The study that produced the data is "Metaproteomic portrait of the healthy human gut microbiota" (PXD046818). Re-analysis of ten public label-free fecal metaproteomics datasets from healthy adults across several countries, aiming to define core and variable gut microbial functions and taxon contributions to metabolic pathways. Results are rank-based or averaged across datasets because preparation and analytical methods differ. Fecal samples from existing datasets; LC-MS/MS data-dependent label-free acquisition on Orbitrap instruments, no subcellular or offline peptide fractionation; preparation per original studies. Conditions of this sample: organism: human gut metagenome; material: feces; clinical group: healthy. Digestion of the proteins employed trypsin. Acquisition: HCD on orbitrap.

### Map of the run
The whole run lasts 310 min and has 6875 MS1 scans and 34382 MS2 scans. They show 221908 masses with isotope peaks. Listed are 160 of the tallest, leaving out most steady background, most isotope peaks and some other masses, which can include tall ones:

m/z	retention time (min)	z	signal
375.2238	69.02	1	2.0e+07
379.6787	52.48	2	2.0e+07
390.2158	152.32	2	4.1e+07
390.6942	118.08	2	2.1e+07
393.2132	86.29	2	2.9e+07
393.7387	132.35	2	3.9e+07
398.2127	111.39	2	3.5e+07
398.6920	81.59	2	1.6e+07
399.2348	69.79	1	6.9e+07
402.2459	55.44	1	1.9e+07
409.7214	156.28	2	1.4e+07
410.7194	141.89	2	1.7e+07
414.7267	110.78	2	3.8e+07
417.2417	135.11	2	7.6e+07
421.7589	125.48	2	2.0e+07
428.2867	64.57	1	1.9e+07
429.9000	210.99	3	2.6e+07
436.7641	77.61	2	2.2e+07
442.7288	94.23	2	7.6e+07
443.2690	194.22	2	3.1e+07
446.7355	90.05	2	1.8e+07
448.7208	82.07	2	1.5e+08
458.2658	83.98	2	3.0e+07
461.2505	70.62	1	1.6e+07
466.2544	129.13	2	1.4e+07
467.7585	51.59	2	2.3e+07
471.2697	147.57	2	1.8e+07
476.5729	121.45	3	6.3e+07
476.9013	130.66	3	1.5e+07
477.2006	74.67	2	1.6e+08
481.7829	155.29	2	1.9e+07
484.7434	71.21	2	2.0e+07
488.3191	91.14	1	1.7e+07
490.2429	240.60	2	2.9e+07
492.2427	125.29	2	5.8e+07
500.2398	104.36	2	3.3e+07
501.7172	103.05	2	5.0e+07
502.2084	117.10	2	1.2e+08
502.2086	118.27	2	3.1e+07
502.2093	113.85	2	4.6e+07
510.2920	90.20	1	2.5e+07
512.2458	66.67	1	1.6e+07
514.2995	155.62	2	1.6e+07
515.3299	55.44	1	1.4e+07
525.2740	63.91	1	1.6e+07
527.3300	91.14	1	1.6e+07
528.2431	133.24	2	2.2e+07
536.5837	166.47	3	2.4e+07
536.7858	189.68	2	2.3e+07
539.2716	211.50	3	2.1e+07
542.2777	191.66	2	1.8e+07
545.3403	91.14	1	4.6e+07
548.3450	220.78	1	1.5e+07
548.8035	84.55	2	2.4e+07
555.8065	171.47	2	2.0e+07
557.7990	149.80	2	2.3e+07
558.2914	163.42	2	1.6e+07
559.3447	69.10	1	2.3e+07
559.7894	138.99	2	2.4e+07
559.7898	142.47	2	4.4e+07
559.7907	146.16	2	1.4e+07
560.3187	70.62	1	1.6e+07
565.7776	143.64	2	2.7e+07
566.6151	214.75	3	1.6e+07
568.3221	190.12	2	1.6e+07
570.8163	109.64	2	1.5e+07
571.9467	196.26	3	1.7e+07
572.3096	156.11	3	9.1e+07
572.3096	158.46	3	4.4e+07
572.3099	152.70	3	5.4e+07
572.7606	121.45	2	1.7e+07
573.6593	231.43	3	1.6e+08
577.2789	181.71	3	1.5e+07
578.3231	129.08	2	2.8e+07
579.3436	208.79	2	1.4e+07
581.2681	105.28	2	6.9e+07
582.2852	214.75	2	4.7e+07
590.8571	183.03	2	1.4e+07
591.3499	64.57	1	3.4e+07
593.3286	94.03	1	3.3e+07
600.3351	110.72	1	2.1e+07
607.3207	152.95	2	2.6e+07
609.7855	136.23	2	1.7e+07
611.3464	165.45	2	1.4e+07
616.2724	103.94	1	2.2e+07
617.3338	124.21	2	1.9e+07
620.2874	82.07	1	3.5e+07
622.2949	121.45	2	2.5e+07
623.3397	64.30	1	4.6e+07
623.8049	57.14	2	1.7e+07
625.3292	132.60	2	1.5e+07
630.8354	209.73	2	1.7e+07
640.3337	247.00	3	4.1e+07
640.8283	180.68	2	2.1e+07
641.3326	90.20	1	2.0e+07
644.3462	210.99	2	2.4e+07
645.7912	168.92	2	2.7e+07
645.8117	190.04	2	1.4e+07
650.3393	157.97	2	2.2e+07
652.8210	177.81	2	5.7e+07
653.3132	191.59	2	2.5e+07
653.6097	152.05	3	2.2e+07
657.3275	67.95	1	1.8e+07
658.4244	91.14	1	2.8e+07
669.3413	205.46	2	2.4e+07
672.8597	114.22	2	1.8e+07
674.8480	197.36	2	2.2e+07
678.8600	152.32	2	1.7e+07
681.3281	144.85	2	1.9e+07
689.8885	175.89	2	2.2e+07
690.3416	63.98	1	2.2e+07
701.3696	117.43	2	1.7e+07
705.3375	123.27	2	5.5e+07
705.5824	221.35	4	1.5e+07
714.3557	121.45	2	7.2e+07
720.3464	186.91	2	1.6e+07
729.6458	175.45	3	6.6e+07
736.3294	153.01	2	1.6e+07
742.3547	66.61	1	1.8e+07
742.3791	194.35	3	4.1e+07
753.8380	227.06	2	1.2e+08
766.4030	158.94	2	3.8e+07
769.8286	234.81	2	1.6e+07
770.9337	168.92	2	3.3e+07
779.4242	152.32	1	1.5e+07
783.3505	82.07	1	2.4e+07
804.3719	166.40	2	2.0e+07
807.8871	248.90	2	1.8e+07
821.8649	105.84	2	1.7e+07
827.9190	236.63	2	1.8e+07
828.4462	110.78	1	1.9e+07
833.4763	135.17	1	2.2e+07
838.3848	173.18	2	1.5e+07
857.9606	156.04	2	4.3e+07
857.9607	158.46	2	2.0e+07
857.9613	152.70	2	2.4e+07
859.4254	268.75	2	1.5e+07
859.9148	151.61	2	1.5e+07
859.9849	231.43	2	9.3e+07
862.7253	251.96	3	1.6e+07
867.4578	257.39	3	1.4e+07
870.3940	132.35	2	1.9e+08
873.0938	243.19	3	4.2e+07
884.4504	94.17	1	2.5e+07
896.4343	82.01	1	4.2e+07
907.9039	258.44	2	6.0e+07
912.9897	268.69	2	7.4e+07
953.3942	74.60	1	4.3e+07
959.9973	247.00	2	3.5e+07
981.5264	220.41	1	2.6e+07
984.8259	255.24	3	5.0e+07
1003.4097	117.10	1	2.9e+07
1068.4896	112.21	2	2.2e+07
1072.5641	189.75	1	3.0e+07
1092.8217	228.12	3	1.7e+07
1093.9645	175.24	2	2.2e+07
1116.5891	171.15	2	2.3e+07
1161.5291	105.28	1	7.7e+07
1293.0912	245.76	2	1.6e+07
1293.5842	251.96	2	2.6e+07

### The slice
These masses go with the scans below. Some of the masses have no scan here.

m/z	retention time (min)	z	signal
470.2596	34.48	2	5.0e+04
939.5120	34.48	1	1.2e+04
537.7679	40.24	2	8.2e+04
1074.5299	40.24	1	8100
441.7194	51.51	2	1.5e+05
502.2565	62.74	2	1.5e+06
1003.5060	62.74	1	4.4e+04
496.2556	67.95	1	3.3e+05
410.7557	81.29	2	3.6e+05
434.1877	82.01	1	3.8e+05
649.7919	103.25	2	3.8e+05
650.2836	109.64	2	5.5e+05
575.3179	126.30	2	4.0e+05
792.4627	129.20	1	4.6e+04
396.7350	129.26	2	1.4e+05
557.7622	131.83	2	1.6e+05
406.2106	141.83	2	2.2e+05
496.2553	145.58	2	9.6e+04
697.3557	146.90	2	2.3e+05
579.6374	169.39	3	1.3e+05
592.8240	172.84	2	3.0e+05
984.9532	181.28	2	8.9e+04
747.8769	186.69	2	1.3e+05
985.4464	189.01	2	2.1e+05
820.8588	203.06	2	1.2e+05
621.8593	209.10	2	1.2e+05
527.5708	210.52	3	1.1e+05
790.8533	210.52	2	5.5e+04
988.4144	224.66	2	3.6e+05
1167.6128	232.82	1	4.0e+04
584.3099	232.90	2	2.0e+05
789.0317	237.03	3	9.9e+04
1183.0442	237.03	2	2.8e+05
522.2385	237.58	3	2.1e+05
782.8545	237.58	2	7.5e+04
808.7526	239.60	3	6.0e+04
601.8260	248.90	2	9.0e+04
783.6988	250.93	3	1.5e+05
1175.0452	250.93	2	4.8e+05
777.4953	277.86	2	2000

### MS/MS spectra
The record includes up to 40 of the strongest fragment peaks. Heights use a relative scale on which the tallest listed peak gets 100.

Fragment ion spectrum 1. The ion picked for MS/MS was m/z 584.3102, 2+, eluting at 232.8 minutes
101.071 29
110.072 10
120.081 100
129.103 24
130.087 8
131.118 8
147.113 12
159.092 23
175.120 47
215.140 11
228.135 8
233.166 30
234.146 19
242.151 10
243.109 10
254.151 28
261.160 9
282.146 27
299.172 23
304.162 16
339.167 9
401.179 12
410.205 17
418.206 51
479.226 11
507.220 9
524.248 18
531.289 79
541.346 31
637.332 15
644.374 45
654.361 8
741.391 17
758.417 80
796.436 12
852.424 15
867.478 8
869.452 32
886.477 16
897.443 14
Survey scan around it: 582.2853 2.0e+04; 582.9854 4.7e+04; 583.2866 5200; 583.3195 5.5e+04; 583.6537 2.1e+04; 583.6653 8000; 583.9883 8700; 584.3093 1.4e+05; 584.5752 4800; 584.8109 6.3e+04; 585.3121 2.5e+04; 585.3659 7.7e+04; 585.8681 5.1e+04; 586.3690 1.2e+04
Fragment ions: 101.071 is imm Q | 175.120 is y1 | 228.135 is internal NL | 242.151 is internal LQ | 243.109 is internal QN | 254.151 is a3 | 282.146 is b3 | 299.172 is internal GLQ | 304.162 is y2 | 401.179 is y3-NH3 | 410.205 is b4 | 418.206 is y3 | 507.220 is b5-NH3 | 524.248 is b5 | 531.289 is y4 | 637.332 is b6 | 644.374 is y5 | 741.391 is y6-NH3 | 758.417 is y6 | 869.452 is y7-NH3 | 886.477 is y7
Candidate: [-17.0265]-QGLQNLLNER
Confidence in the match: very strong

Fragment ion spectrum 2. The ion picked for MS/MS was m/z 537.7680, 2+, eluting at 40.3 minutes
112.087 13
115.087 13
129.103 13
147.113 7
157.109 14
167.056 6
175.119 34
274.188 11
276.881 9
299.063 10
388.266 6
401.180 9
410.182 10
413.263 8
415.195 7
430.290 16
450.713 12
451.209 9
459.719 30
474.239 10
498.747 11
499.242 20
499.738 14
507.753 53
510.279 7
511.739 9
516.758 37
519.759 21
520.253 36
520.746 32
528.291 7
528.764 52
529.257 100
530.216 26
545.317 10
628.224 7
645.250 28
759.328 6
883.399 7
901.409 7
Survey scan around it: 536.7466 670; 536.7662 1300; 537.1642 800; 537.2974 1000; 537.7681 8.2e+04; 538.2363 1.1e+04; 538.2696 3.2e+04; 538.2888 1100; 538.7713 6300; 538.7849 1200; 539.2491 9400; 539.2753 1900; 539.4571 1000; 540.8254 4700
Fragment ions: 112.087 is imm R-NH3 | 157.109 is y1-H2O | 175.119 is y1 | 274.188 is y2 | 401.180 is b6^2 | 413.263 is y3-NH3 | 415.195 is b3 | 430.290 is y3 | 450.713 is b7^2 | 451.209 is y7-NH3^2 | 459.719 is y7^2 | 528.291 is y4-NH3 | 528.764 is precursor-H2O^2 | 529.257 is precursor-NH3^2 | 545.317 is y4 | 628.224 is b5-NH3 | 645.250 is b5 | 883.399 is b7-NH3 | 901.409 is y7-NH3
Candidate: REEDDRVR
Confidence in the match: very strong

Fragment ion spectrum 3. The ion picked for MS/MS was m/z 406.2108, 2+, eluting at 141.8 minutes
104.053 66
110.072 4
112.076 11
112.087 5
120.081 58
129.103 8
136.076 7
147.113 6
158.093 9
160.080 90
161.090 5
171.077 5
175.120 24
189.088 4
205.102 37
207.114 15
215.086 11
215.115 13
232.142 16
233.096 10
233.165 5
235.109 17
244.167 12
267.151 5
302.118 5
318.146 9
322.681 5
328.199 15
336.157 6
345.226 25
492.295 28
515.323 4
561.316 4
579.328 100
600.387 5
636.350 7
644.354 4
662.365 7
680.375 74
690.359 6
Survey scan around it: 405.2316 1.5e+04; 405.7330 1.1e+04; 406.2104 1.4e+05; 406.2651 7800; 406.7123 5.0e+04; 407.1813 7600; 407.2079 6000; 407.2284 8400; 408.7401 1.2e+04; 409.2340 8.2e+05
Fragment ions: -
Candidate: no peptide assigned

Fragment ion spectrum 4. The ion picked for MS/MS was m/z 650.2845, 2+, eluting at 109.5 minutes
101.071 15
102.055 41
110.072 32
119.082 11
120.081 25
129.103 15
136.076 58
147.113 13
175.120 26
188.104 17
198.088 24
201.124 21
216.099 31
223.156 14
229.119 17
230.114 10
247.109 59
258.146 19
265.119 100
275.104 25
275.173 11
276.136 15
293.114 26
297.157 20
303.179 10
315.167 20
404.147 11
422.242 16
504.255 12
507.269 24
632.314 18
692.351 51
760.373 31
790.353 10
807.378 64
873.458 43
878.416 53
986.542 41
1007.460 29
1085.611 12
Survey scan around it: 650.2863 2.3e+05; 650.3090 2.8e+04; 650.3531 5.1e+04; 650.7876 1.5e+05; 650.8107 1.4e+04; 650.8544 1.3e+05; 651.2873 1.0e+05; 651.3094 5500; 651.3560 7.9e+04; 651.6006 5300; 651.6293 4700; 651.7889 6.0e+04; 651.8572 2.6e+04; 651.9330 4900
Fragment ions: 101.071 is imm Q | 102.055 is a1 | 120.081 is imm F | 136.076 is imm Y | 175.120 is y1 | 265.119 is a2 | 275.104 is b2-H2O | 276.136 is internal FQ | 293.114 is b2 | 303.179 is y2 | 404.147 is b3-H2O | 507.269 is y4 | 692.351 is y6 | 790.353 is y7-NH3 | 807.378 is y7 | 878.416 is y8 | 1007.460 is y9
Candidate: EYEAN[+0.9840]GQGFQR
Confidence in the match: very strong

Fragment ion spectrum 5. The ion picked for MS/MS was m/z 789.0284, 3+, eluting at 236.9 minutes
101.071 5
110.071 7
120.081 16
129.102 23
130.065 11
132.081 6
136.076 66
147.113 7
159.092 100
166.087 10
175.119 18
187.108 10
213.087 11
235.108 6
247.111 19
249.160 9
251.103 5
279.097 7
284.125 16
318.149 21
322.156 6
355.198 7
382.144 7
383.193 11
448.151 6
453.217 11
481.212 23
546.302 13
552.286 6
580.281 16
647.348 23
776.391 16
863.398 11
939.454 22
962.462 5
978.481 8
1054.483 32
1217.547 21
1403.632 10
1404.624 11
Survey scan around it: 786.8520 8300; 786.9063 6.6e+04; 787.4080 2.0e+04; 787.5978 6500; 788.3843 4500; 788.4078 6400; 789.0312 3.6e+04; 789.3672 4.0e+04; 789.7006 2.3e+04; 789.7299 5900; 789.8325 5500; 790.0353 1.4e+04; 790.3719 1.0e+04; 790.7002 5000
Fragment ions: 101.071 is imm Q | 136.076 is imm Y | 159.092 is imm W | 175.119 is y1 | 213.087 is internal PD | 235.108 is internal AY | 247.111 is b2 | 251.103 is internal YD-CO | 279.097 is internal YD | 284.125 is internal PDA | 318.149 is b3 | 382.144 is internal M[+15.9949]AY | 383.193 is internal VPDA | 453.217 is a4 | 481.212 is b4 | 546.302 is y5 | 552.286 is a5 | 580.281 is b5 | 647.348 is y6 | 776.391 is y7 | 863.398 is b8 | 939.454 is y8 | 962.462 is b9 | 1054.483 is y9 | 1217.547 is y10 | 1403.632 is y11 | 1404.624 is y11 isotope
Candidate: VM[+15.9949]AYVPDAVWYDYETGSQVR
Confidence in the match: very strong

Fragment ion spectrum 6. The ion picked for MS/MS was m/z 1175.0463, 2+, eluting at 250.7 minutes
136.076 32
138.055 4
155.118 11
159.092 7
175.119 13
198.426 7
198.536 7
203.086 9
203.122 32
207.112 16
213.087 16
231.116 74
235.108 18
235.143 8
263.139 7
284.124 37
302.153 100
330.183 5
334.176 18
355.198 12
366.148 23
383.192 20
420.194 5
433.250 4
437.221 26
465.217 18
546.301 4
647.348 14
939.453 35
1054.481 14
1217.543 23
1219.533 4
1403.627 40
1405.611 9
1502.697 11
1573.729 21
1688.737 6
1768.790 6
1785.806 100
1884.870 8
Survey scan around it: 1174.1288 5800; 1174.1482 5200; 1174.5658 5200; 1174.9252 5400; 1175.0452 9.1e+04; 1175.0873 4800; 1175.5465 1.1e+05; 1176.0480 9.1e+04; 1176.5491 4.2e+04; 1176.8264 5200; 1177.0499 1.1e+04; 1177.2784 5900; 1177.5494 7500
Relative to scan 5, this peptide measures about 15.99 Da lighter. Shared peaks include that scan's y1, y5, y6, y8, y9, y10 and y11. Shifted by that mass: scan 5's b4 to 465.217.
Fragment ions: 136.076 is imm Y | 159.092 is imm W | 175.119 is y1 | 203.086 is internal MA | 203.122 is a2 | 207.112 is internal AY-CO | 213.087 is internal PD | 231.116 is b2 | 235.108 is internal AY | 235.143 is internal YV-CO | 263.139 is internal YV | 284.124 is internal PDA | 302.153 is b3 | 334.176 is internal AYV | 366.148 is internal MAY | 383.192 is internal VPDA | 437.221 is a4 | 465.217 is b4 | 546.301 is y5 | 647.348 is y6 | 939.453 is y8 | 1054.481 is y9 | 1217.543 is y10 | 1403.627 is y11 | 1502.697 is y12 | 1768.790 is y15-NH3 | 1785.806 is y15 | 1884.870 is y16
Candidate: VMAYVPDAVWYDYETGSQVR
Confidence in the match: very strong

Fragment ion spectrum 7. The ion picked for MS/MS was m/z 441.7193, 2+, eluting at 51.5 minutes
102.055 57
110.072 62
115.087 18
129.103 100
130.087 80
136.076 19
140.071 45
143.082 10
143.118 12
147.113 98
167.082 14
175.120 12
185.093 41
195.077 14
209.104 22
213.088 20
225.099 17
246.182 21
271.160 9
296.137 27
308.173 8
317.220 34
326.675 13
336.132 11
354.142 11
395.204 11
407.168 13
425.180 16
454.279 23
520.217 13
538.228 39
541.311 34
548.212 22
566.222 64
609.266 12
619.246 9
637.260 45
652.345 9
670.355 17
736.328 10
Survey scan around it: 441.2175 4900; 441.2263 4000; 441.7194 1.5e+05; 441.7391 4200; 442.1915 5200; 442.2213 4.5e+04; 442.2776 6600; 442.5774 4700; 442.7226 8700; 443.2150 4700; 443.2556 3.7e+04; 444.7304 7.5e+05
Fragment ions: 102.055 is imm E | 110.072 is imm H | 129.103 is y1-H2O | 130.087 is y1-NH3 | 147.113 is y1 | 185.093 is a2 | 195.077 is b2-H2O | 209.104 is internal HA | 213.088 is b2 | 225.099 is internal SH | 246.182 is y2 | 271.160 is y5^2 | 296.137 is internal SHA | 308.173 is internal HAV | 317.220 is y3 | 326.675 is y6-H2O^2 | 336.132 is internal ESH-H2O | 354.142 is internal ESH | 395.204 is internal SHAV | 425.180 is internal ESHA | 454.279 is y4 | 538.228 is a5 | 541.311 is y5 | 548.212 is b5-H2O | 566.222 is b5 | 609.266 is a6 | 619.246 is b6-H2O | 637.260 is b6 | 652.345 is y6-H2O | 670.355 is y6 | 736.328 is b7
Candidate: [-17.0265]-QTESHAVK
Confidence in the match: very strong

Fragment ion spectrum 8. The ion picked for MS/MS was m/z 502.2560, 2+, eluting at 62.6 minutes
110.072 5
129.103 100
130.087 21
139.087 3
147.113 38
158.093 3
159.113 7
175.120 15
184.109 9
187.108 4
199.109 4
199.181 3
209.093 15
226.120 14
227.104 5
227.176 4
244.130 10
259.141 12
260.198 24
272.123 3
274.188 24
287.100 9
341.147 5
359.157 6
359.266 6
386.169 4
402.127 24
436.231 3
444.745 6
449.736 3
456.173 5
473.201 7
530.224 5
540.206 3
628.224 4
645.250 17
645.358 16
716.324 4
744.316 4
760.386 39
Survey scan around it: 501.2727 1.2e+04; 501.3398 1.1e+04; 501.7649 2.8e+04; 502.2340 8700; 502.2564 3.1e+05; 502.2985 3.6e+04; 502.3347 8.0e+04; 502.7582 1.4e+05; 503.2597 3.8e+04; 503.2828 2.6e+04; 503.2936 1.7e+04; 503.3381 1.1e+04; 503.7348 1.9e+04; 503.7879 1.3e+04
Fragment ions: 129.103 is y1-H2O | 130.087 is y1-NH3 | 147.113 is y1 | 226.120 is b2-H2O | 227.104 is b2-NH3 | 244.130 is b2 | 260.198 is y2 | 287.100 is internal DGN | 341.147 is b3-H2O | 359.157 is b3 | 359.266 is y3 | 386.169 is internal GNDV | 402.127 is internal DGND | 436.231 is y8-NH3^2 | 444.745 is y8^2 | 530.224 is b5 | 628.224 is b6-NH3 | 645.250 is b6 | 645.358 is y6 | 716.324 is a7 | 744.316 is b7 | 760.386 is y7
Candidate: DKDGNDVLK
Confidence in the match: very strong

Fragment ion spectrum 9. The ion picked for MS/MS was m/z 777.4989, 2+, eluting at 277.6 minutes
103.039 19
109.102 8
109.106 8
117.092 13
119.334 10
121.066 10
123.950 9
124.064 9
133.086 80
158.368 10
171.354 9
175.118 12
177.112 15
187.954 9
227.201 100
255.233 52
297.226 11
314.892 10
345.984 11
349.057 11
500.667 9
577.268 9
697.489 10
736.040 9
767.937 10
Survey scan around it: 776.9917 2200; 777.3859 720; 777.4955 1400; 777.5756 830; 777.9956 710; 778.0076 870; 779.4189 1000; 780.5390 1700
Fragment ions: -
Candidate: unassigned

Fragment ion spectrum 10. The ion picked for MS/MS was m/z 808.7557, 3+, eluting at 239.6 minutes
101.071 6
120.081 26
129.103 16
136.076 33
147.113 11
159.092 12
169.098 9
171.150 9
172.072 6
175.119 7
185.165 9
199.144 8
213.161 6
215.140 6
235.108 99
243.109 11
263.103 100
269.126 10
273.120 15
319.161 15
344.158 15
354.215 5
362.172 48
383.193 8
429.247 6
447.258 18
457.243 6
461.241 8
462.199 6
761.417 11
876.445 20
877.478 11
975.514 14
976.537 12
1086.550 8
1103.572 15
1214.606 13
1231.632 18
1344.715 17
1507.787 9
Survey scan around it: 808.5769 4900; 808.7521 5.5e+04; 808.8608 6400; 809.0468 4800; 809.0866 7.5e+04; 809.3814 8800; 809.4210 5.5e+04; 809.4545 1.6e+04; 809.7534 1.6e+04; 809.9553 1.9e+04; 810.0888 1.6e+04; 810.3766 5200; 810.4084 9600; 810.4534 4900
Fragment ions: 101.071 is imm Q | 120.081 is imm F | 129.103 is y1-H2O | 136.076 is imm Y | 147.113 is y1 | 171.150 is internal VV-CO | 172.072 is internal GN | 185.165 is internal VL-CO | 199.144 is internal VV | 213.161 is internal VL | 215.140 is internal LT | 235.108 is a2 | 243.109 is internal GNA | 263.103 is b2 | 273.120 is internal TGN | 319.161 is y3 | 344.158 is b3-H2O | 362.172 is b3 | 429.247 is y4-H2O | 447.258 is y4 | 461.241 is b4 | 761.417 is y7 | 876.445 is y8 | 975.514 is y9 | 1086.550 is y10-NH3 | 1103.572 is y10 | 1214.606 is y11-NH3 | 1231.632 is y11 | 1344.715 is y12 | 1507.787 is y13
Candidate: DFVVLTGNAYLQQVDSNIKGDK
Confidence in the match: very strong

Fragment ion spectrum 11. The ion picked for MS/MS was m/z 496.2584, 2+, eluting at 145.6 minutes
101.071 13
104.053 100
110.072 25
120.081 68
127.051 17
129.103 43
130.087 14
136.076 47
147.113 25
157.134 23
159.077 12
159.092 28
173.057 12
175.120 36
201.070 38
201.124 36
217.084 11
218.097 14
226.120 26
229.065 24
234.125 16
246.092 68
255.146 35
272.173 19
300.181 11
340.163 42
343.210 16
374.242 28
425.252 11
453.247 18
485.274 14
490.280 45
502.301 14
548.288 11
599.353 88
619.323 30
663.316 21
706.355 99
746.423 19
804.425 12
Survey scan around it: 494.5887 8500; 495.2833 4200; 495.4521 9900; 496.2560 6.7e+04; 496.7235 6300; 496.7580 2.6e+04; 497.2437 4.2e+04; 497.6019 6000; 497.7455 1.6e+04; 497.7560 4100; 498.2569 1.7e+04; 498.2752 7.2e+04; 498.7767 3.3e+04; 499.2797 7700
Fragment ions: 101.071 is imm Q | 104.053 is imm M | 120.081 is imm F | 129.103 is y1-H2O | 130.087 is y1-NH3 | 147.113 is y1 | 218.097 is a2 | 229.065 is b2-NH3 | 246.092 is b2 | 300.181 is y5^2 | 340.163 is internal PQN | 374.242 is y3 | 453.247 is internal PQNL | 485.274 is y4-NH3 | 502.301 is y4 | 599.353 is y5 | 746.423 is y6
Candidate: MNFPQNLK
Confidence in the match: very strong
Probably co-isolated: GDISEFAPR (2+), giving 173.057 is b2 | 175.120 is y1 | 272.173 is y2 | 343.210 is y3 | 490.280 is y4 | 619.323 is y5 | 706.355 is y6

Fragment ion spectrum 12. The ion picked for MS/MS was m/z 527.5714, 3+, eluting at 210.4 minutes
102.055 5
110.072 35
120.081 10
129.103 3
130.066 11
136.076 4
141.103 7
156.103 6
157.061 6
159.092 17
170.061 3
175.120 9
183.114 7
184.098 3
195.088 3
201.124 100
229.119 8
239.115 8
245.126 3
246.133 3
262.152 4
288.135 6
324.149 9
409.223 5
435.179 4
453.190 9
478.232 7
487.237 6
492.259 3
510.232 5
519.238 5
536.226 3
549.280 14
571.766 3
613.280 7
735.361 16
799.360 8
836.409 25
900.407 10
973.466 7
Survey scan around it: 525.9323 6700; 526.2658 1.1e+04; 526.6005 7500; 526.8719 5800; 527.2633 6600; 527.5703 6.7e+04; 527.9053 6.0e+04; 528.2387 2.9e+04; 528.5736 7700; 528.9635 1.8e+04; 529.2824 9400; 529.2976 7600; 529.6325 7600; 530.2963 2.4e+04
Fragment ions: 102.055 is imm E | 110.072 is imm H | 120.081 is imm F | 159.092 is imm W | 175.120 is y1 | 201.124 is a2 | 229.119 is b2 | 239.115 is internal HT | 245.126 is y2-NH3 | 262.152 is y2 | 288.135 is internal TW | 324.149 is internal WH | 409.223 is y3 | 435.179 is internal EWH-H2O | 453.190 is internal EWH | 487.237 is y8-CH4SO^2 | 492.259 is y4-CH4SO | 510.232 is y8-H2O^2 | 519.238 is y8^2 | 549.280 is y5-CH4SO | 613.280 is y5 | 735.361 is y6-CH4SO | 799.360 is y6 | 836.409 is y7-CH4SO | 900.407 is y7 | 973.466 is y8-CH4SO
Candidate: DLEWHTWGM[+15.9949]FSR
Confidence in the match: very strong

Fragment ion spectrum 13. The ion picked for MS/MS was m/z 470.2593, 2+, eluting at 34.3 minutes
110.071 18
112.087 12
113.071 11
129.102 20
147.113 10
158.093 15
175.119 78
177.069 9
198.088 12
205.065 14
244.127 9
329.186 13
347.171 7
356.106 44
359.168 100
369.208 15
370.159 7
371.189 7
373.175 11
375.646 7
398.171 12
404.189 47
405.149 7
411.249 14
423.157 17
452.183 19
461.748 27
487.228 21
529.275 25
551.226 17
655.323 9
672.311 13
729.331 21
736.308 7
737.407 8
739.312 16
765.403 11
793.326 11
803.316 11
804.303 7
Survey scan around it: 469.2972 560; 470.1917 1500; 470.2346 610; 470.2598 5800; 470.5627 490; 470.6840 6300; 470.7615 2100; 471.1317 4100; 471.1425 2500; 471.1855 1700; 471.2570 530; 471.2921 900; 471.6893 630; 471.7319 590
Fragment ions: 110.071 is imm H | 112.087 is imm R-NH3 | 158.093 is y1-NH3 | 175.119 is y1 | 411.249 is y3 | 461.748 is precursor-NH3^2 | 529.275 is b4 | 655.323 is y5 | 737.407 is a6 | 765.403 is b6
Candidate: KREDVHR
Confidence in the match: strong

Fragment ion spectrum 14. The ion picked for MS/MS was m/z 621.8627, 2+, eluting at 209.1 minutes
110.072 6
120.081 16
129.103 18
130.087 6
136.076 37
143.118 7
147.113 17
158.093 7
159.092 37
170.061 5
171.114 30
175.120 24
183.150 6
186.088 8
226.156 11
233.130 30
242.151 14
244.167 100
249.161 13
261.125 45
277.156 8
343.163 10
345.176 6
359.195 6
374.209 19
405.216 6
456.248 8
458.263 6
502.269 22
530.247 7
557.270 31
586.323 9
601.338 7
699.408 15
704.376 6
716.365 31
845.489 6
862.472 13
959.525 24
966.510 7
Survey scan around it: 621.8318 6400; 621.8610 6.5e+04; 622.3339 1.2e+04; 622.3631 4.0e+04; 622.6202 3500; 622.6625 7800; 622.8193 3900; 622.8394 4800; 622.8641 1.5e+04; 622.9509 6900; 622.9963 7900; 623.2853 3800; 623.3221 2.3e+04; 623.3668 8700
Fragment ions: 129.103 is y1-H2O | 130.087 is y1-NH3 | 136.076 is imm Y | 143.118 is a2 | 147.113 is y1 | 171.114 is b2 | 226.156 is y2-H2O | 244.167 is y2 | 343.163 is internal QVD | 359.195 is y3 | 374.209 is internal LPY | 405.216 is internal YIQ | 456.248 is internal IQVD | 458.263 is y4 | 502.269 is internal PYIQ | 586.323 is y5 | 601.338 is internal PYIQV | 699.408 is y6 | 716.365 is internal PYIQVD | 862.472 is y7 | 959.525 is y8
Candidate: IGLPYIQVDPK
Confidence in the match: very strong

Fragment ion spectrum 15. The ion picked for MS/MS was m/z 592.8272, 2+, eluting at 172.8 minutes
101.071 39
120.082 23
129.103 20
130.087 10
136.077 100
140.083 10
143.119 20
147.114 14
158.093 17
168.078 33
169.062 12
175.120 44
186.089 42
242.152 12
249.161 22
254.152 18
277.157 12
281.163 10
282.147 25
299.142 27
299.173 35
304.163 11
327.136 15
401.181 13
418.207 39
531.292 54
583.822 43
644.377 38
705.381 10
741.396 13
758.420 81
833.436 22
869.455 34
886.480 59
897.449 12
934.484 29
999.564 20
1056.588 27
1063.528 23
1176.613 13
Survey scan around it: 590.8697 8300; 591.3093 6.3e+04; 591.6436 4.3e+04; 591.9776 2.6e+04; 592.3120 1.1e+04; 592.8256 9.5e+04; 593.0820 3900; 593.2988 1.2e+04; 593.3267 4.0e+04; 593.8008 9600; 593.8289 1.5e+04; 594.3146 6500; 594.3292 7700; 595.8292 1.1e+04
Compared with scan 1, the neutral mass is about 17.03 Da heavier. Shared peaks include scan 1's y1, y2, y3, y4, y5, y6 and y7. Moved by the same mass: that scan's b3 to 299.173.
Fragment ions: 101.071 is a1 | 158.093 is a2 | 168.078 is b2-H2O | 169.062 is b2-NH3 | 175.120 is y1 | 186.089 is b2 | 242.152 is internal LQ | 281.163 is b3-H2O | 282.147 is b3-NH3 | 299.173 is b3 | 304.163 is y2 | 401.181 is y3-NH3 | 418.207 is y3 | 531.292 is y4 | 583.822 is precursor-H2O^2 | 644.377 is y5 | 741.396 is y6-NH3 | 758.420 is y6 | 869.455 is y7-NH3 | 886.480 is y7 | 999.564 is y8 | 1056.588 is y9
Candidate: QGLQNLLNER
Confidence in the match: very strong
Probably co-isolated: VGIYYLETGASMRPSK (3+), giving 147.114 is y1 | 705.381 is y6 | 833.436 is y8 | 934.484 is y9 | 1063.528 is y10 | 1176.613 is y11

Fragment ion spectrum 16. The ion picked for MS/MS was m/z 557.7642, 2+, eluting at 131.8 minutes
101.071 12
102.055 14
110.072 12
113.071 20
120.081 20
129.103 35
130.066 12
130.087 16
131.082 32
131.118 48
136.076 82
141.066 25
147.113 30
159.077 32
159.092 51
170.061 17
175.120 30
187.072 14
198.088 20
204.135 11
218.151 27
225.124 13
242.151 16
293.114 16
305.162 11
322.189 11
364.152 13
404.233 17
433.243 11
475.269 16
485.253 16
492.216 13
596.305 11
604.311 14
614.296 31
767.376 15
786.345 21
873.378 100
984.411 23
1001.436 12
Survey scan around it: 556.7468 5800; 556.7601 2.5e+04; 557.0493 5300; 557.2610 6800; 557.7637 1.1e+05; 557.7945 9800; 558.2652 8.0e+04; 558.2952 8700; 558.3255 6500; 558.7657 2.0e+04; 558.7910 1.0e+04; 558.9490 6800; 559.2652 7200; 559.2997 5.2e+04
Fragment ions: 101.071 is imm Q | 102.055 is imm E | 120.081 is imm F | 136.076 is imm Y | 175.120 is y1 | 225.124 is b2-NH3 | 242.151 is b2 | 293.114 is internal EY | 305.162 is y2-NH3 | 322.189 is y2 | 485.253 is y3 | 492.216 is y8-H2O^2 | 614.296 is y4 | 786.345 is y6 | 873.378 is y7 | 984.411 is y8-NH3 | 1001.436 is y8
Candidate: LQSGDEYFR
Confidence in the match: very strong

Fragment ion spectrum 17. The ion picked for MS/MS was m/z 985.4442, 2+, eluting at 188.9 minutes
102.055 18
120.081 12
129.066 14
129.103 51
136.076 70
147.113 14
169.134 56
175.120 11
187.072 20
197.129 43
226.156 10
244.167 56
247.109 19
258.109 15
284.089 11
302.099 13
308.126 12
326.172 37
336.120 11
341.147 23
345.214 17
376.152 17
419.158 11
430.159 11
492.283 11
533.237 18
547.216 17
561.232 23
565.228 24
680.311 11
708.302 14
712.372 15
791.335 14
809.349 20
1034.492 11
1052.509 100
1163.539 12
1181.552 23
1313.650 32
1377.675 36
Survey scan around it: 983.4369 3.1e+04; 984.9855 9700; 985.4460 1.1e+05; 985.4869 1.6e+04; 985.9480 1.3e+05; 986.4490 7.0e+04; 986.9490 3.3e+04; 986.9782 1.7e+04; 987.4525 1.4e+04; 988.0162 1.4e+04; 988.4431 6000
Fragment ions: 102.055 is imm E | 120.081 is imm F | 129.066 is b2 | 129.103 is y1-H2O | 136.076 is imm Y | 147.113 is y1 | 169.134 is internal PV-CO | 187.072 is internal GE | 197.129 is internal PV | 226.156 is y2-H2O | 244.167 is y2 | 258.109 is b3 | 284.089 is internal GEN[+0.9840]-H2O | 302.099 is internal GEN[+0.9840] | 326.172 is internal PVE | 336.120 is internal N[+0.9840]GY | 341.147 is internal EPGG | 345.214 is y3 | 430.159 is b5 | 492.283 is y4 | 561.232 is internal PGGEGY | 712.372 is y6 | 1034.492 is y10-H2O | 1052.509 is y10 | 1163.539 is y11-H2O | 1181.552 is y11 | 1377.675 is y13
Candidate: AGEN[+0.9840]GYPVEPGGEGYFTPK
Confidence in the match: very strong

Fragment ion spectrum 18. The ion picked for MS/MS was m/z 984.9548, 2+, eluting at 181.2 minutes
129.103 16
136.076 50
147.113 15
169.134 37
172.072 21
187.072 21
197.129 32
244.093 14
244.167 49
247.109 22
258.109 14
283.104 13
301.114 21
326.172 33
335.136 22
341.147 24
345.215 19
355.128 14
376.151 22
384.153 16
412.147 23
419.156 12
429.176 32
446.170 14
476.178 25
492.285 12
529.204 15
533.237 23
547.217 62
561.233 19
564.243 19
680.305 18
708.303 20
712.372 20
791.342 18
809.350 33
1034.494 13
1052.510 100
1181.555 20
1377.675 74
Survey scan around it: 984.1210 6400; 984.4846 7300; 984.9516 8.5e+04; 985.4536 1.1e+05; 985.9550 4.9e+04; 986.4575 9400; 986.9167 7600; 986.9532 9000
Compared with scan 17, this peptide measures about 0.98 Da lighter. Shared peaks include scan 17's y1, y2, y3, y4, y6, y10, y11 and y13. Moved by the same mass: that scan's b5 to 429.176.
Fragment ions: 129.103 is y1-H2O | 136.076 is imm Y | 147.113 is y1 | 169.134 is internal PV-CO | 172.072 is internal NG | 187.072 is internal GE | 197.129 is internal PV | 244.093 is internal EN | 244.167 is y2 | 258.109 is b3 | 283.104 is internal GEN-H2O | 301.114 is internal GEN | 326.172 is internal PVE | 335.136 is internal NGY | 341.147 is internal EPGG | 345.215 is y3 | 355.128 is b4-NH3 | 412.147 is b5-NH3 | 429.176 is b5 | 492.285 is y4 | 561.233 is internal PGGEGY | 712.372 is y6 | 1034.494 is y10-H2O | 1052.510 is y10 | 1181.555 is y11 | 1377.675 is y13
Candidate: AGENGYPVEPGGEGYFTPK
Confidence in the match: very strong

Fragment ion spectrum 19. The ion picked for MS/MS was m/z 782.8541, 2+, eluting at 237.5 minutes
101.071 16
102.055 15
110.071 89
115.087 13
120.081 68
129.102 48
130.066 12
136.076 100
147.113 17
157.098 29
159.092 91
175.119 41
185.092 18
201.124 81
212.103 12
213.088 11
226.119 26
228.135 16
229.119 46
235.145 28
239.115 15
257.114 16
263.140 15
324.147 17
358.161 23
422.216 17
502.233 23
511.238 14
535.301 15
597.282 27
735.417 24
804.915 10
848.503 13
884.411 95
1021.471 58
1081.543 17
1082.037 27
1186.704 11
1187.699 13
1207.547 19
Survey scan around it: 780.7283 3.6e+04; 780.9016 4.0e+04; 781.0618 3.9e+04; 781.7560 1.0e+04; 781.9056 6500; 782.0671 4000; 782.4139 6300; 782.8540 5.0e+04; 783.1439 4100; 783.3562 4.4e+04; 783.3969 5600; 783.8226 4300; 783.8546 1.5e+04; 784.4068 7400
Relative to scan 12, this peptide measures about 16.00 Da lighter. Recurring here: scan 12's b2 and y1. Moved by the same mass, divided by the ion's charge: scan 12's y5 to 597.282, y7 to 884.411, y8^2 to 511.238.
Fragment ions: 102.055 is imm E | 110.071 is imm H | 120.081 is imm F | 159.092 is imm W | 175.119 is y1 | 201.124 is a2 | 229.119 is b2 | 239.115 is internal HT | 324.147 is internal WH | 358.161 is b3 | 502.233 is y8-H2O^2 | 511.238 is y8^2 | 597.282 is y5 | 884.411 is y7 | 1021.471 is y8 | 1207.547 is y9
Candidate: DLEWHTWGMFSR
Confidence in the match: very strong

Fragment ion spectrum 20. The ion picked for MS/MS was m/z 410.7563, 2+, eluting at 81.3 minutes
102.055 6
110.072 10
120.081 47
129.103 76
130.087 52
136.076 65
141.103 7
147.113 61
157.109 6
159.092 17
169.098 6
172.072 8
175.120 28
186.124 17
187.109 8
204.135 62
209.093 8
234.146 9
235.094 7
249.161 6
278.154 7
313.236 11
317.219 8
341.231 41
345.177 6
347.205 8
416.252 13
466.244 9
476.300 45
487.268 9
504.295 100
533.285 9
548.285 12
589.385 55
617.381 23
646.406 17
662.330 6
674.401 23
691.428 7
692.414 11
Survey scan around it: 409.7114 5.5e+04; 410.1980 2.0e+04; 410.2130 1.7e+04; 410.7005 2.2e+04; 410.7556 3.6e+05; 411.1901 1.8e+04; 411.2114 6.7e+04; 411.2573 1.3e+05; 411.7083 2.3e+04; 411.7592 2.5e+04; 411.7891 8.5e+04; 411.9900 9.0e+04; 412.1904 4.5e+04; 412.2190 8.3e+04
Fragment ions: 129.103 is y1-H2O | 130.087 is y1-NH3 | 136.076 is imm Y | 147.113 is y1 | 186.124 is y2-H2O | 187.109 is y2-NH3 | 204.135 is y2 | 313.236 is a3 | 317.219 is y3 | 341.231 is b3 | 476.300 is a4 | 487.268 is b4-NH3 | 504.295 is b4 | 589.385 is a5 | 617.381 is b5 | 646.406 is a6 | 674.401 is b6
Candidate: RALYLGK
Confidence in the match: strong

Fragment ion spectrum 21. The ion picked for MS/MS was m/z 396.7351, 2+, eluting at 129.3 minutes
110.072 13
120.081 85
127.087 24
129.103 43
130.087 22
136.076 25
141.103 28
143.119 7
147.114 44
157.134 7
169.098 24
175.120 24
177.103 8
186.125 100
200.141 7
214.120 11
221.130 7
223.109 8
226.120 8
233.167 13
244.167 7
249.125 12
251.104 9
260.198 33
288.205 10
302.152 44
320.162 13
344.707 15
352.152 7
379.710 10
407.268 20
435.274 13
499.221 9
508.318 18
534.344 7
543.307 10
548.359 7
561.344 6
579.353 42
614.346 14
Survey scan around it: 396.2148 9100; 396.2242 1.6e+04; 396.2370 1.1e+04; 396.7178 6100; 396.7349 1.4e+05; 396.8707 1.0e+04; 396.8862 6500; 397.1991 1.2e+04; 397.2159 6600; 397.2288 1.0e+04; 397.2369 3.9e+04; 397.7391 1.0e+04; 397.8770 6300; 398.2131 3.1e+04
Fragment ions: 120.081 is imm F | 129.103 is y1-H2O | 130.087 is y1-NH3 | 147.114 is y1 | 186.125 is a2 | 214.120 is b2 | 221.130 is internal TF-CO | 249.125 is internal TF | 260.198 is y2 | 302.152 is internal ATF-H2O | 320.162 is internal ATF | 407.268 is y3 | 508.318 is y4 | 561.344 is y5-H2O | 579.353 is y5
Candidate: NVATFIK
Confidence in the match: very strong

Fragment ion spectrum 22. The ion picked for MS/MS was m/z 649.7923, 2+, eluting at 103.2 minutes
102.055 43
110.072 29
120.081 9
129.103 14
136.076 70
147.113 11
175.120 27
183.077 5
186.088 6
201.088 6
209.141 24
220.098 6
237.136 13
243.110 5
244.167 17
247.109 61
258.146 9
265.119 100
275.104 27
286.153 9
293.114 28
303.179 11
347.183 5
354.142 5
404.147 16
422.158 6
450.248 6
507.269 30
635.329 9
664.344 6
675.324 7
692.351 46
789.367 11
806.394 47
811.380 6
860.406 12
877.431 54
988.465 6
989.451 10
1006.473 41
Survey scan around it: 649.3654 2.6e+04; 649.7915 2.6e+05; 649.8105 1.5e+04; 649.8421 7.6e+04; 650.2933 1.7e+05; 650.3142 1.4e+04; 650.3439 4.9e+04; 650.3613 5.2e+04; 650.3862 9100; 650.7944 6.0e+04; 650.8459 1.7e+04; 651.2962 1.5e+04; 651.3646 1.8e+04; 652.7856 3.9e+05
Relative to scan 4, this peptide measures about 0.98 Da lighter. The peaks in common include that scan's b2, y1, y2, y4 and y6. Shifted by that mass: scan 4's y7 to 806.394, y8 to 877.431, y9 to 1006.473.
Fragment ions: 102.055 is a1 | 120.081 is imm F | 136.076 is imm Y | 175.120 is y1 | 183.077 is internal EA-H2O | 186.088 is internal AN | 201.088 is internal EA | 243.110 is internal ANG | 265.119 is a2 | 275.104 is b2-H2O | 286.153 is y2-NH3 | 293.114 is b2 | 303.179 is y2 | 404.147 is b3-H2O | 422.158 is b3 | 450.248 is y3 | 507.269 is y4 | 635.329 is y5 | 675.324 is y6-NH3 | 692.351 is y6 | 789.367 is y7-NH3 | 806.394 is y7 | 860.406 is y8-NH3 | 877.431 is y8 | 988.465 is y9-H2O | 989.451 is y9-NH3 | 1006.473 is y9
Candidate: EYEANGQGFQR
Confidence in the match: very strong

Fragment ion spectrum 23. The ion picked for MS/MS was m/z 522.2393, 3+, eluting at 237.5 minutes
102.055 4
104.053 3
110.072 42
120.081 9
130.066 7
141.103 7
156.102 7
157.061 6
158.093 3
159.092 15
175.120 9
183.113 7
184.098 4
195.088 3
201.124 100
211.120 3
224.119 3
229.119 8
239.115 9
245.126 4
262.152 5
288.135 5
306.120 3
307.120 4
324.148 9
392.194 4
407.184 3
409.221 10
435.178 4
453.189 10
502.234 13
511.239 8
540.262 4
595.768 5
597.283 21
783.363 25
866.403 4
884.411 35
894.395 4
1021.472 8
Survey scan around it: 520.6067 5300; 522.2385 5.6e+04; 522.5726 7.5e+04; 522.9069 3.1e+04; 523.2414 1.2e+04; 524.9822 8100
Same neutral mass as scan 19, at another charge and at about the same time. Recurring here: that scan's b2, y1, y5, y7, y8 and y8^2.
Fragment ions: 102.055 is imm E | 104.053 is imm M | 110.072 is imm H | 120.081 is imm F | 158.093 is y1-NH3 | 159.092 is imm W | 175.120 is y1 | 201.124 is a2 | 211.120 is internal HT-CO | 229.119 is b2 | 239.115 is internal HT | 245.126 is y2-NH3 | 262.152 is y2 | 288.135 is internal TW | 324.148 is internal WH | 392.194 is y3-NH3 | 409.221 is y3 | 435.178 is internal EWH-H2O | 453.189 is internal EWH | 502.234 is y8-H2O^2 | 511.239 is y8^2 | 540.262 is y4 | 595.768 is y9-NH3^2 | 597.283 is y5 | 783.363 is y6 | 866.403 is y7-H2O | 884.411 is y7 | 1021.472 is y8
Candidate: DLEWHTWGMFSR
Confidence in the match: very strong

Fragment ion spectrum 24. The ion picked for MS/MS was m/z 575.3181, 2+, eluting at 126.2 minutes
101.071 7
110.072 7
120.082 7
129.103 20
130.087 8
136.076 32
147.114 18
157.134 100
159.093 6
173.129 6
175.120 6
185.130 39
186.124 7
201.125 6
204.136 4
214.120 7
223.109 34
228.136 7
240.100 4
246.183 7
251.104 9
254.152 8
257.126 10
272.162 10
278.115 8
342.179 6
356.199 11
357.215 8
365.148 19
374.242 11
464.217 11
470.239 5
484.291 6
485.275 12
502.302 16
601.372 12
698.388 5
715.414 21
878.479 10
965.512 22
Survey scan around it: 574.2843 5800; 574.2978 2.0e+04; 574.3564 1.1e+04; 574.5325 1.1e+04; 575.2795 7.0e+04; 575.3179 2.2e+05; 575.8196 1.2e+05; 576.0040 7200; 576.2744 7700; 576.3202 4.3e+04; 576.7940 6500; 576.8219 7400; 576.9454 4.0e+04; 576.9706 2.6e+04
Fragment ions: 101.071 is imm Q | 129.103 is y1-H2O | 130.087 is y1-NH3 | 136.076 is imm Y | 147.114 is y1 | 157.134 is a2 | 173.129 is internal LS-CO | 185.130 is b2 | 186.124 is internal NV-CO | 201.125 is internal LS | 214.120 is internal NV | 223.109 is internal SY-CO | 228.136 is internal VQ | 246.183 is y2 | 251.104 is internal SY | 254.152 is b3-H2O | 257.126 is internal QQ | 272.162 is b3 | 278.115 is internal YN | 342.179 is internal NVQ | 357.215 is y3-NH3 | 365.148 is internal SYN | 374.242 is y3 | 464.217 is internal SYNV | 470.239 is internal NVQQ | 484.291 is y4-H2O | 485.275 is y4-NH3 | 502.302 is y4 | 601.372 is y5 | 698.388 is y6-NH3 | 715.414 is y6 | 878.479 is y7 | 965.512 is y8
Candidate: ALSYNVQQVK
Confidence in the match: very strong

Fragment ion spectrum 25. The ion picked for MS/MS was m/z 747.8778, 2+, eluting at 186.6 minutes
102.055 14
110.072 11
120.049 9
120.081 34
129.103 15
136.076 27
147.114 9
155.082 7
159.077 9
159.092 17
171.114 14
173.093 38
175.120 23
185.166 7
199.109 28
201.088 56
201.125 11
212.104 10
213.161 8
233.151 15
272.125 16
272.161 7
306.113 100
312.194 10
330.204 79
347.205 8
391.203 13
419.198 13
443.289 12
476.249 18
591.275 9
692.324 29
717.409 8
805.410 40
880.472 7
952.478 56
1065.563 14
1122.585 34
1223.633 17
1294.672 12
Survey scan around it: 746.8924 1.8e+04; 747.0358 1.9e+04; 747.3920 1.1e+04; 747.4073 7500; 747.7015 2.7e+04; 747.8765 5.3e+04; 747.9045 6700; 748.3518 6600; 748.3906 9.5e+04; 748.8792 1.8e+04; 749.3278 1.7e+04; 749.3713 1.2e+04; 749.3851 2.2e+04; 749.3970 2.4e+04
Fragment ions: 102.055 is imm E | 120.081 is imm F | 159.077 is internal TG | 171.114 is internal GL | 173.093 is a2 | 175.120 is y1 | 201.088 is b2 | 272.125 is b3 | 272.161 is internal TGL | 347.205 is y3 | 476.249 is y4 | 591.275 is y5 | 692.324 is y6 | 805.410 is y7 | 952.478 is y8 | 1065.563 is y9 | 1122.585 is y10 | 1223.633 is y11 | 1294.672 is y12
Candidate: AEATGLFLTDETAR
Confidence in the match: weak
Alternatives: AEATGIFLTDETAR, weak

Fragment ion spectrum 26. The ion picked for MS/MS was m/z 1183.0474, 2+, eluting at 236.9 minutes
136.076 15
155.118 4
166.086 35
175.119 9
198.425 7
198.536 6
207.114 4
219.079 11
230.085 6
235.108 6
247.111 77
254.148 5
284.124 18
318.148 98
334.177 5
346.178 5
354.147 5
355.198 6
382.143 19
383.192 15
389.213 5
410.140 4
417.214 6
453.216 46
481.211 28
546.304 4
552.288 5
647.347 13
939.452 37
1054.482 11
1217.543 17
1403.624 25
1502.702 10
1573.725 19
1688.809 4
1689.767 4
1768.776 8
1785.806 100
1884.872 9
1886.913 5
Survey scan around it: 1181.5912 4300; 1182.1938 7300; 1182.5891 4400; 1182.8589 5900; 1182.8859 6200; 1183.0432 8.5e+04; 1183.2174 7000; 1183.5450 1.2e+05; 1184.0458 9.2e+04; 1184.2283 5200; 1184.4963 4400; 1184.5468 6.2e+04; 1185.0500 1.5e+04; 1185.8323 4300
Same neutral mass as scan 5, in a different charge state and at about the same time. Shared peaks include scan 5's b4, y1, y5, y6, y8, y9, y10 and y11.
Fragment ions: 136.076 is imm Y | 175.119 is y1 | 207.114 is internal AY-CO | 219.079 is internal M[+15.9949]A | 235.108 is internal AY | 247.111 is b2 | 254.148 is b3-CH4SO | 284.124 is internal PDA | 318.148 is b3 | 334.177 is internal AYV | 382.143 is internal M[+15.9949]AY | 383.192 is internal VPDA | 417.214 is b4-CH4SO | 453.216 is a4 | 481.211 is b4 | 546.304 is y5 | 647.347 is y6 | 939.452 is y8 | 1054.482 is y9 | 1217.543 is y10 | 1403.624 is y11 | 1502.702 is y12 | 1573.725 is y13 | 1768.776 is y15-NH3 | 1785.806 is y15 | 1884.872 is y16
Candidate: VM[+15.9949]AYVPDAVWYDYETGSQVR
Confidence in the match: very strong

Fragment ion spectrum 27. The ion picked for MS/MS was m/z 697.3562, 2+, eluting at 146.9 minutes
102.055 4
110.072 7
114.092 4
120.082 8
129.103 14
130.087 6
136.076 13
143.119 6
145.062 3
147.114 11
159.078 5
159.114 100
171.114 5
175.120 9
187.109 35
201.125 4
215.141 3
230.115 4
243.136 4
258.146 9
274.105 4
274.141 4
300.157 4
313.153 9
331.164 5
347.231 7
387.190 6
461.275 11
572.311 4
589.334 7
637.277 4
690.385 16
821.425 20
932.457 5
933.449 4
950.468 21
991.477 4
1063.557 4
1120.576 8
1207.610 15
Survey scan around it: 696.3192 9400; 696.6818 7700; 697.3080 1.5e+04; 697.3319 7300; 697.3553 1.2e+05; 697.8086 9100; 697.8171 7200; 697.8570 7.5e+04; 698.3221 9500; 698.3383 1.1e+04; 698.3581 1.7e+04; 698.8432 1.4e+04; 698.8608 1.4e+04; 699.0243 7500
Fragment ions: 102.055 is imm E | 129.103 is y1-H2O | 130.087 is y1-NH3 | 143.119 is internal GL-CO | 145.062 is internal SG | 147.114 is y1 | 159.114 is a2 | 171.114 is internal GL | 187.109 is b2 | 201.125 is internal SI | 215.141 is internal LE-CO | 230.115 is internal TQ | 243.136 is internal LE | 258.146 is internal SGL | 274.141 is b3 | 300.157 is internal GLE | 313.153 is b4-H2O | 331.164 is b4 | 347.231 is y3 | 387.190 is internal SGLE | 461.275 is y4 | 572.311 is y5-NH3 | 589.334 is y5 | 690.385 is y6 | 821.425 is y7 | 932.457 is y8-H2O | 933.449 is b9 | 950.468 is y8 | 1063.557 is y9 | 1120.576 is y10 | 1207.610 is y11
Candidate: SVSGLEMTQNSIK
Confidence in the match: very strong

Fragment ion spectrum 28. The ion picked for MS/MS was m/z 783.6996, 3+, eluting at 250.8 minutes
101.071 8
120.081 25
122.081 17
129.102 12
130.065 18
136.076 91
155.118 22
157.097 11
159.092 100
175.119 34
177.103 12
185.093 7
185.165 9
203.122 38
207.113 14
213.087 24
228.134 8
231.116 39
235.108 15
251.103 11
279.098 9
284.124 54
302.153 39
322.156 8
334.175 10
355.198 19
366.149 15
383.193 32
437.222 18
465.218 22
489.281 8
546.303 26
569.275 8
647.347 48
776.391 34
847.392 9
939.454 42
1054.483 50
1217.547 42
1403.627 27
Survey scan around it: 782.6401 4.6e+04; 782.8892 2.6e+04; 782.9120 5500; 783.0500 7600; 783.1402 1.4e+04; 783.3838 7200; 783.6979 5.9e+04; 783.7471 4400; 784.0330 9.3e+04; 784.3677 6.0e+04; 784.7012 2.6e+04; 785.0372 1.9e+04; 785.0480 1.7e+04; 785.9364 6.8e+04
The same neutral mass as scan 6, in a different charge state and at about the same time. Recurring here: that scan's b4, y1, y5, y6, y8, y9, y10 and y11.
Fragment ions: 101.071 is imm Q | 136.076 is imm Y | 159.092 is imm W | 175.119 is y1 | 185.093 is internal PD-CO | 203.122 is a2 | 207.113 is internal AY-CO | 213.087 is internal PD | 228.134 is internal QV | 231.116 is b2 | 235.108 is internal AY | 251.103 is internal YD-CO | 279.098 is internal YD | 284.124 is internal PDA | 302.153 is b3 | 334.175 is internal AYV | 366.149 is internal MAY | 383.193 is internal VPDA | 437.222 is a4 | 465.218 is b4 | 489.281 is y4 | 546.303 is y5 | 569.275 is internal PDAVW | 647.347 is y6 | 776.391 is y7 | 939.454 is y8 | 1054.483 is y9 | 1217.547 is y10 | 1403.627 is y11
Candidate: VMAYVPDAVWYDYETGSQVR
Confidence in the match: very strong

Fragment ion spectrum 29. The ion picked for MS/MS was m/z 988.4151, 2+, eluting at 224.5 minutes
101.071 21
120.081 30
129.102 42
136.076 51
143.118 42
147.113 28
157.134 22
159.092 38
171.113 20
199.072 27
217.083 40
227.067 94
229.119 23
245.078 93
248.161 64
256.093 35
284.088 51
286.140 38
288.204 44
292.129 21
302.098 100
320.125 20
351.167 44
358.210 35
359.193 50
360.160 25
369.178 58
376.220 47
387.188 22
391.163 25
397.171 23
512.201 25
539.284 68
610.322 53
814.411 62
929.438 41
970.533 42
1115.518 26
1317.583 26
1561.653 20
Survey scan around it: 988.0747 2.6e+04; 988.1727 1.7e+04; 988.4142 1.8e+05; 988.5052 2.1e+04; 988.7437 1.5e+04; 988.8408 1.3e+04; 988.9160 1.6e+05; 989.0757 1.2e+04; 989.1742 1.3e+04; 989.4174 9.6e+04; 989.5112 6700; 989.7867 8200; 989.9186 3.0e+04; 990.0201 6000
Fragment ions: 101.071 is imm Q | 120.081 is imm F | 129.102 is y1-H2O | 136.076 is imm Y | 143.118 is internal GL-CO | 147.113 is y1 | 159.092 is imm W | 171.113 is internal GL | 217.083 is a2 | 227.067 is b2-H2O | 229.119 is internal LD | 245.078 is b2 | 248.161 is y2 | 284.088 is b3-H2O | 286.140 is internal DGL | 292.129 is internal YQ | 302.098 is b3 | 320.125 is internal DGF | 358.210 is y3-H2O | 359.193 is y3-NH3 | 376.220 is y3 | 391.163 is internal DGFA | 397.171 is b4-H2O | 512.201 is b5-H2O | 539.284 is y4 | 610.322 is y5 | 814.411 is y7 | 929.438 is y8 | 1115.518 is y9 | 1317.583 is y11 | 1561.653 is y13
Candidate: EDGLDESDWDGFAYQTK
Confidence in the match: very strong

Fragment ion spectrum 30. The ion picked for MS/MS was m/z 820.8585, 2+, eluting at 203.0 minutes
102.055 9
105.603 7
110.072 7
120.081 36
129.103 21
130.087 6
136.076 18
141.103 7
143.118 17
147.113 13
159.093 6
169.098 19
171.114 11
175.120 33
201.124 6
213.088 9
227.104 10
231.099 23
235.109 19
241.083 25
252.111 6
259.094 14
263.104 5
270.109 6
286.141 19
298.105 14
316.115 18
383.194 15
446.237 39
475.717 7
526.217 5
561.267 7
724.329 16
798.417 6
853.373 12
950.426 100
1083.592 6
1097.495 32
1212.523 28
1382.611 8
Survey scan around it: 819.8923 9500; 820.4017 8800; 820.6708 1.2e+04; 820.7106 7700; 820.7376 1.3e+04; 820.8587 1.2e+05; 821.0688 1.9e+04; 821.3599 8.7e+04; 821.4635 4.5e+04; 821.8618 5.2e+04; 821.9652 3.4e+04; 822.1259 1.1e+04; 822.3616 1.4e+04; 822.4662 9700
Fragment ions: 102.055 is a1 | 120.081 is imm F | 136.076 is imm Y | 143.118 is internal GL-CO | 171.114 is internal GL | 175.120 is y1 | 227.104 is internal PE | 231.099 is a2 | 235.109 is internal DF-CO | 241.083 is b2-H2O | 259.094 is b2 | 263.104 is internal DF | 286.141 is internal GLD | 298.105 is b3-H2O | 316.115 is b3 | 446.237 is y4 | 475.717 is y8^2 | 526.217 is b5-H2O | 561.267 is y5 | 724.329 is y6 | 853.373 is y7 | 950.426 is y8 | 1097.495 is y9 | 1212.523 is y10
Candidate: EEGLDFPEYDGVDR
Confidence in the match: very strong

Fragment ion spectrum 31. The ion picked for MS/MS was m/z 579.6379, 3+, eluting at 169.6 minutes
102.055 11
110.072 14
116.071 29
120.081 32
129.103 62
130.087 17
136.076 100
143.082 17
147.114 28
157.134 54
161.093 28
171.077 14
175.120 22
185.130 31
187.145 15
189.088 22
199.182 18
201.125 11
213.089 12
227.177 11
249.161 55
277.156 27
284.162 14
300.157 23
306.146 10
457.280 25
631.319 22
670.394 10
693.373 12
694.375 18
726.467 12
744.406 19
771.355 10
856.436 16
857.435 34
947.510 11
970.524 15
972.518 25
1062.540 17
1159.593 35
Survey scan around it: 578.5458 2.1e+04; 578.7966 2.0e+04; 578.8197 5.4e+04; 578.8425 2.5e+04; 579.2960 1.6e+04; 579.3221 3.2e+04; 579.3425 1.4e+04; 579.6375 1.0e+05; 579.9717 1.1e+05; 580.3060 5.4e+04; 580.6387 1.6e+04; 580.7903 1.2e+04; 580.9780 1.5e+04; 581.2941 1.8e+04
Fragment ions: 102.055 is imm E | 129.103 is y1-H2O | 130.087 is y1-NH3 | 136.076 is imm Y | 147.114 is y1 | 161.093 is a2 | 171.077 is b2-H2O | 189.088 is b2 | 284.162 is b3-H2O | 947.510 is y8 | 1062.540 is y9 | 1159.593 is y10
Candidate: STLYLPDTAKEELEK
Confidence in the match: strong
Probably co-isolated: AIDLLDQAAAR (2+), giving 175.120 is y1 | 185.130 is b2 | 300.157 is b3 | 631.319 is y6 | 744.406 is y7 | 972.518 is y9

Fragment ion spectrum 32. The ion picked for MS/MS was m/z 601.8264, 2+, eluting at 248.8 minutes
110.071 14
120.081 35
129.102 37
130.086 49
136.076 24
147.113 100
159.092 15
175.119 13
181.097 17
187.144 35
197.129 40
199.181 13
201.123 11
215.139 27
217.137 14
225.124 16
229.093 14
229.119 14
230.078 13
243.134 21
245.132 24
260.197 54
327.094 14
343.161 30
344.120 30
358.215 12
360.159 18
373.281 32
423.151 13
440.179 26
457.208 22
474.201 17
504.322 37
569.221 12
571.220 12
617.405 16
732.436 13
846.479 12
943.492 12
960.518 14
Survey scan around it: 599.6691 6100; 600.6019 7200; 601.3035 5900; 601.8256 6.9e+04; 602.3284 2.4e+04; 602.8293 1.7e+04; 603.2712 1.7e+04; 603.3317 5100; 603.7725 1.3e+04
Fragment ions: 129.102 is y1-H2O | 130.086 is y1-NH3 | 147.113 is y1 | 201.123 is internal DI-CO | 215.139 is a2 | 217.137 is internal IM-CO | 225.124 is b2-H2O | 229.093 is internal NN | 229.119 is internal DI | 230.078 is internal ND | 243.134 is b2 | 245.132 is internal IM | 260.197 is y2 | 343.161 is internal NDI | 344.120 is internal NND | 358.215 is internal IML | 360.159 is internal DIM | 373.281 is y3 | 457.208 is internal LNND | 474.201 is internal NDIM | 504.322 is y4 | 569.221 is b5-NH3 | 617.405 is y5 | 732.436 is y6 | 846.479 is y7 | 943.492 is y8-NH3 | 960.518 is y8
Candidate: [+27.9949]-TLNNDIMLIK
Confidence in the match: moderate
Alternatives: T[+27.9949]LNNDIMLIK, very weak

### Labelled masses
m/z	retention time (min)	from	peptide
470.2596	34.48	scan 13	KREDVHR
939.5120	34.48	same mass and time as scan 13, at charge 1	KREDVHR
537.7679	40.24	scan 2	REEDDRVR
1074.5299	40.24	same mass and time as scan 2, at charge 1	REEDDRVR
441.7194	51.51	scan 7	[-17.0265]-QTESHAVK
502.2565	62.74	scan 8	DKDGNDVLK
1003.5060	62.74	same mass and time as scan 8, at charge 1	DKDGNDVLK
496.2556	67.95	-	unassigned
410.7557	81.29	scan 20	RALYLGK
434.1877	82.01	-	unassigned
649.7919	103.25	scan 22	EYEANGQGFQR
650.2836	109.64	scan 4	EYEAN[+0.9840]GQGFQR
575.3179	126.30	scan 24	ALSYNVQQVK
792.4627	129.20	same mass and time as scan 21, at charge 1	NVATFIK
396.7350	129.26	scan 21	NVATFIK
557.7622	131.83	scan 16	LQSGDEYFR
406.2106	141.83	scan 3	unassigned
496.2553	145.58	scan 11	MNFPQNLK
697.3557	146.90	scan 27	SVSGLEMTQNSIK
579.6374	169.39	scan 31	STLYLPDTAKEELEK
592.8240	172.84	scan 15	QGLQNLLNER
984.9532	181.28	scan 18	AGENGYPVEPGGEGYFTPK
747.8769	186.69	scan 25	AEATGLFLTDETAR (I or L uncertain)
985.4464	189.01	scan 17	AGEN[+0.9840]GYPVEPGGEGYFTPK
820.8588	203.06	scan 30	EEGLDFPEYDGVDR
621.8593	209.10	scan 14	IGLPYIQVDPK
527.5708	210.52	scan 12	DLEWHTWGM[+15.9949]FSR
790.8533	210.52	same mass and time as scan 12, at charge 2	DLEWHTWGM[+15.9949]FSR
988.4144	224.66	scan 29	EDGLDESDWDGFAYQTK
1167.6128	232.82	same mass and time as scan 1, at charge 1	[-17.0265]-QGLQNLLNER
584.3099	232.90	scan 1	[-17.0265]-QGLQNLLNER
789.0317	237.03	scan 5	VM[+15.9949]AYVPDAVWYDYETGSQVR
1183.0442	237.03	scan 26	VM[+15.9949]AYVPDAVWYDYETGSQVR
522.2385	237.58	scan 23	DLEWHTWGMFSR
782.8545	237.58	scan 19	DLEWHTWGMFSR
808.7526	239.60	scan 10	DFVVLTGNAYLQQVDSNIKGDK
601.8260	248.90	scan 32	[+27.9949]-TLNNDIMLIK (site uncertain)
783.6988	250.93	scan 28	VMAYVPDAVWYDYETGSQVR
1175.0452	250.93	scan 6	VMAYVPDAVWYDYETGSQVR
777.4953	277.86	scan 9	unassigned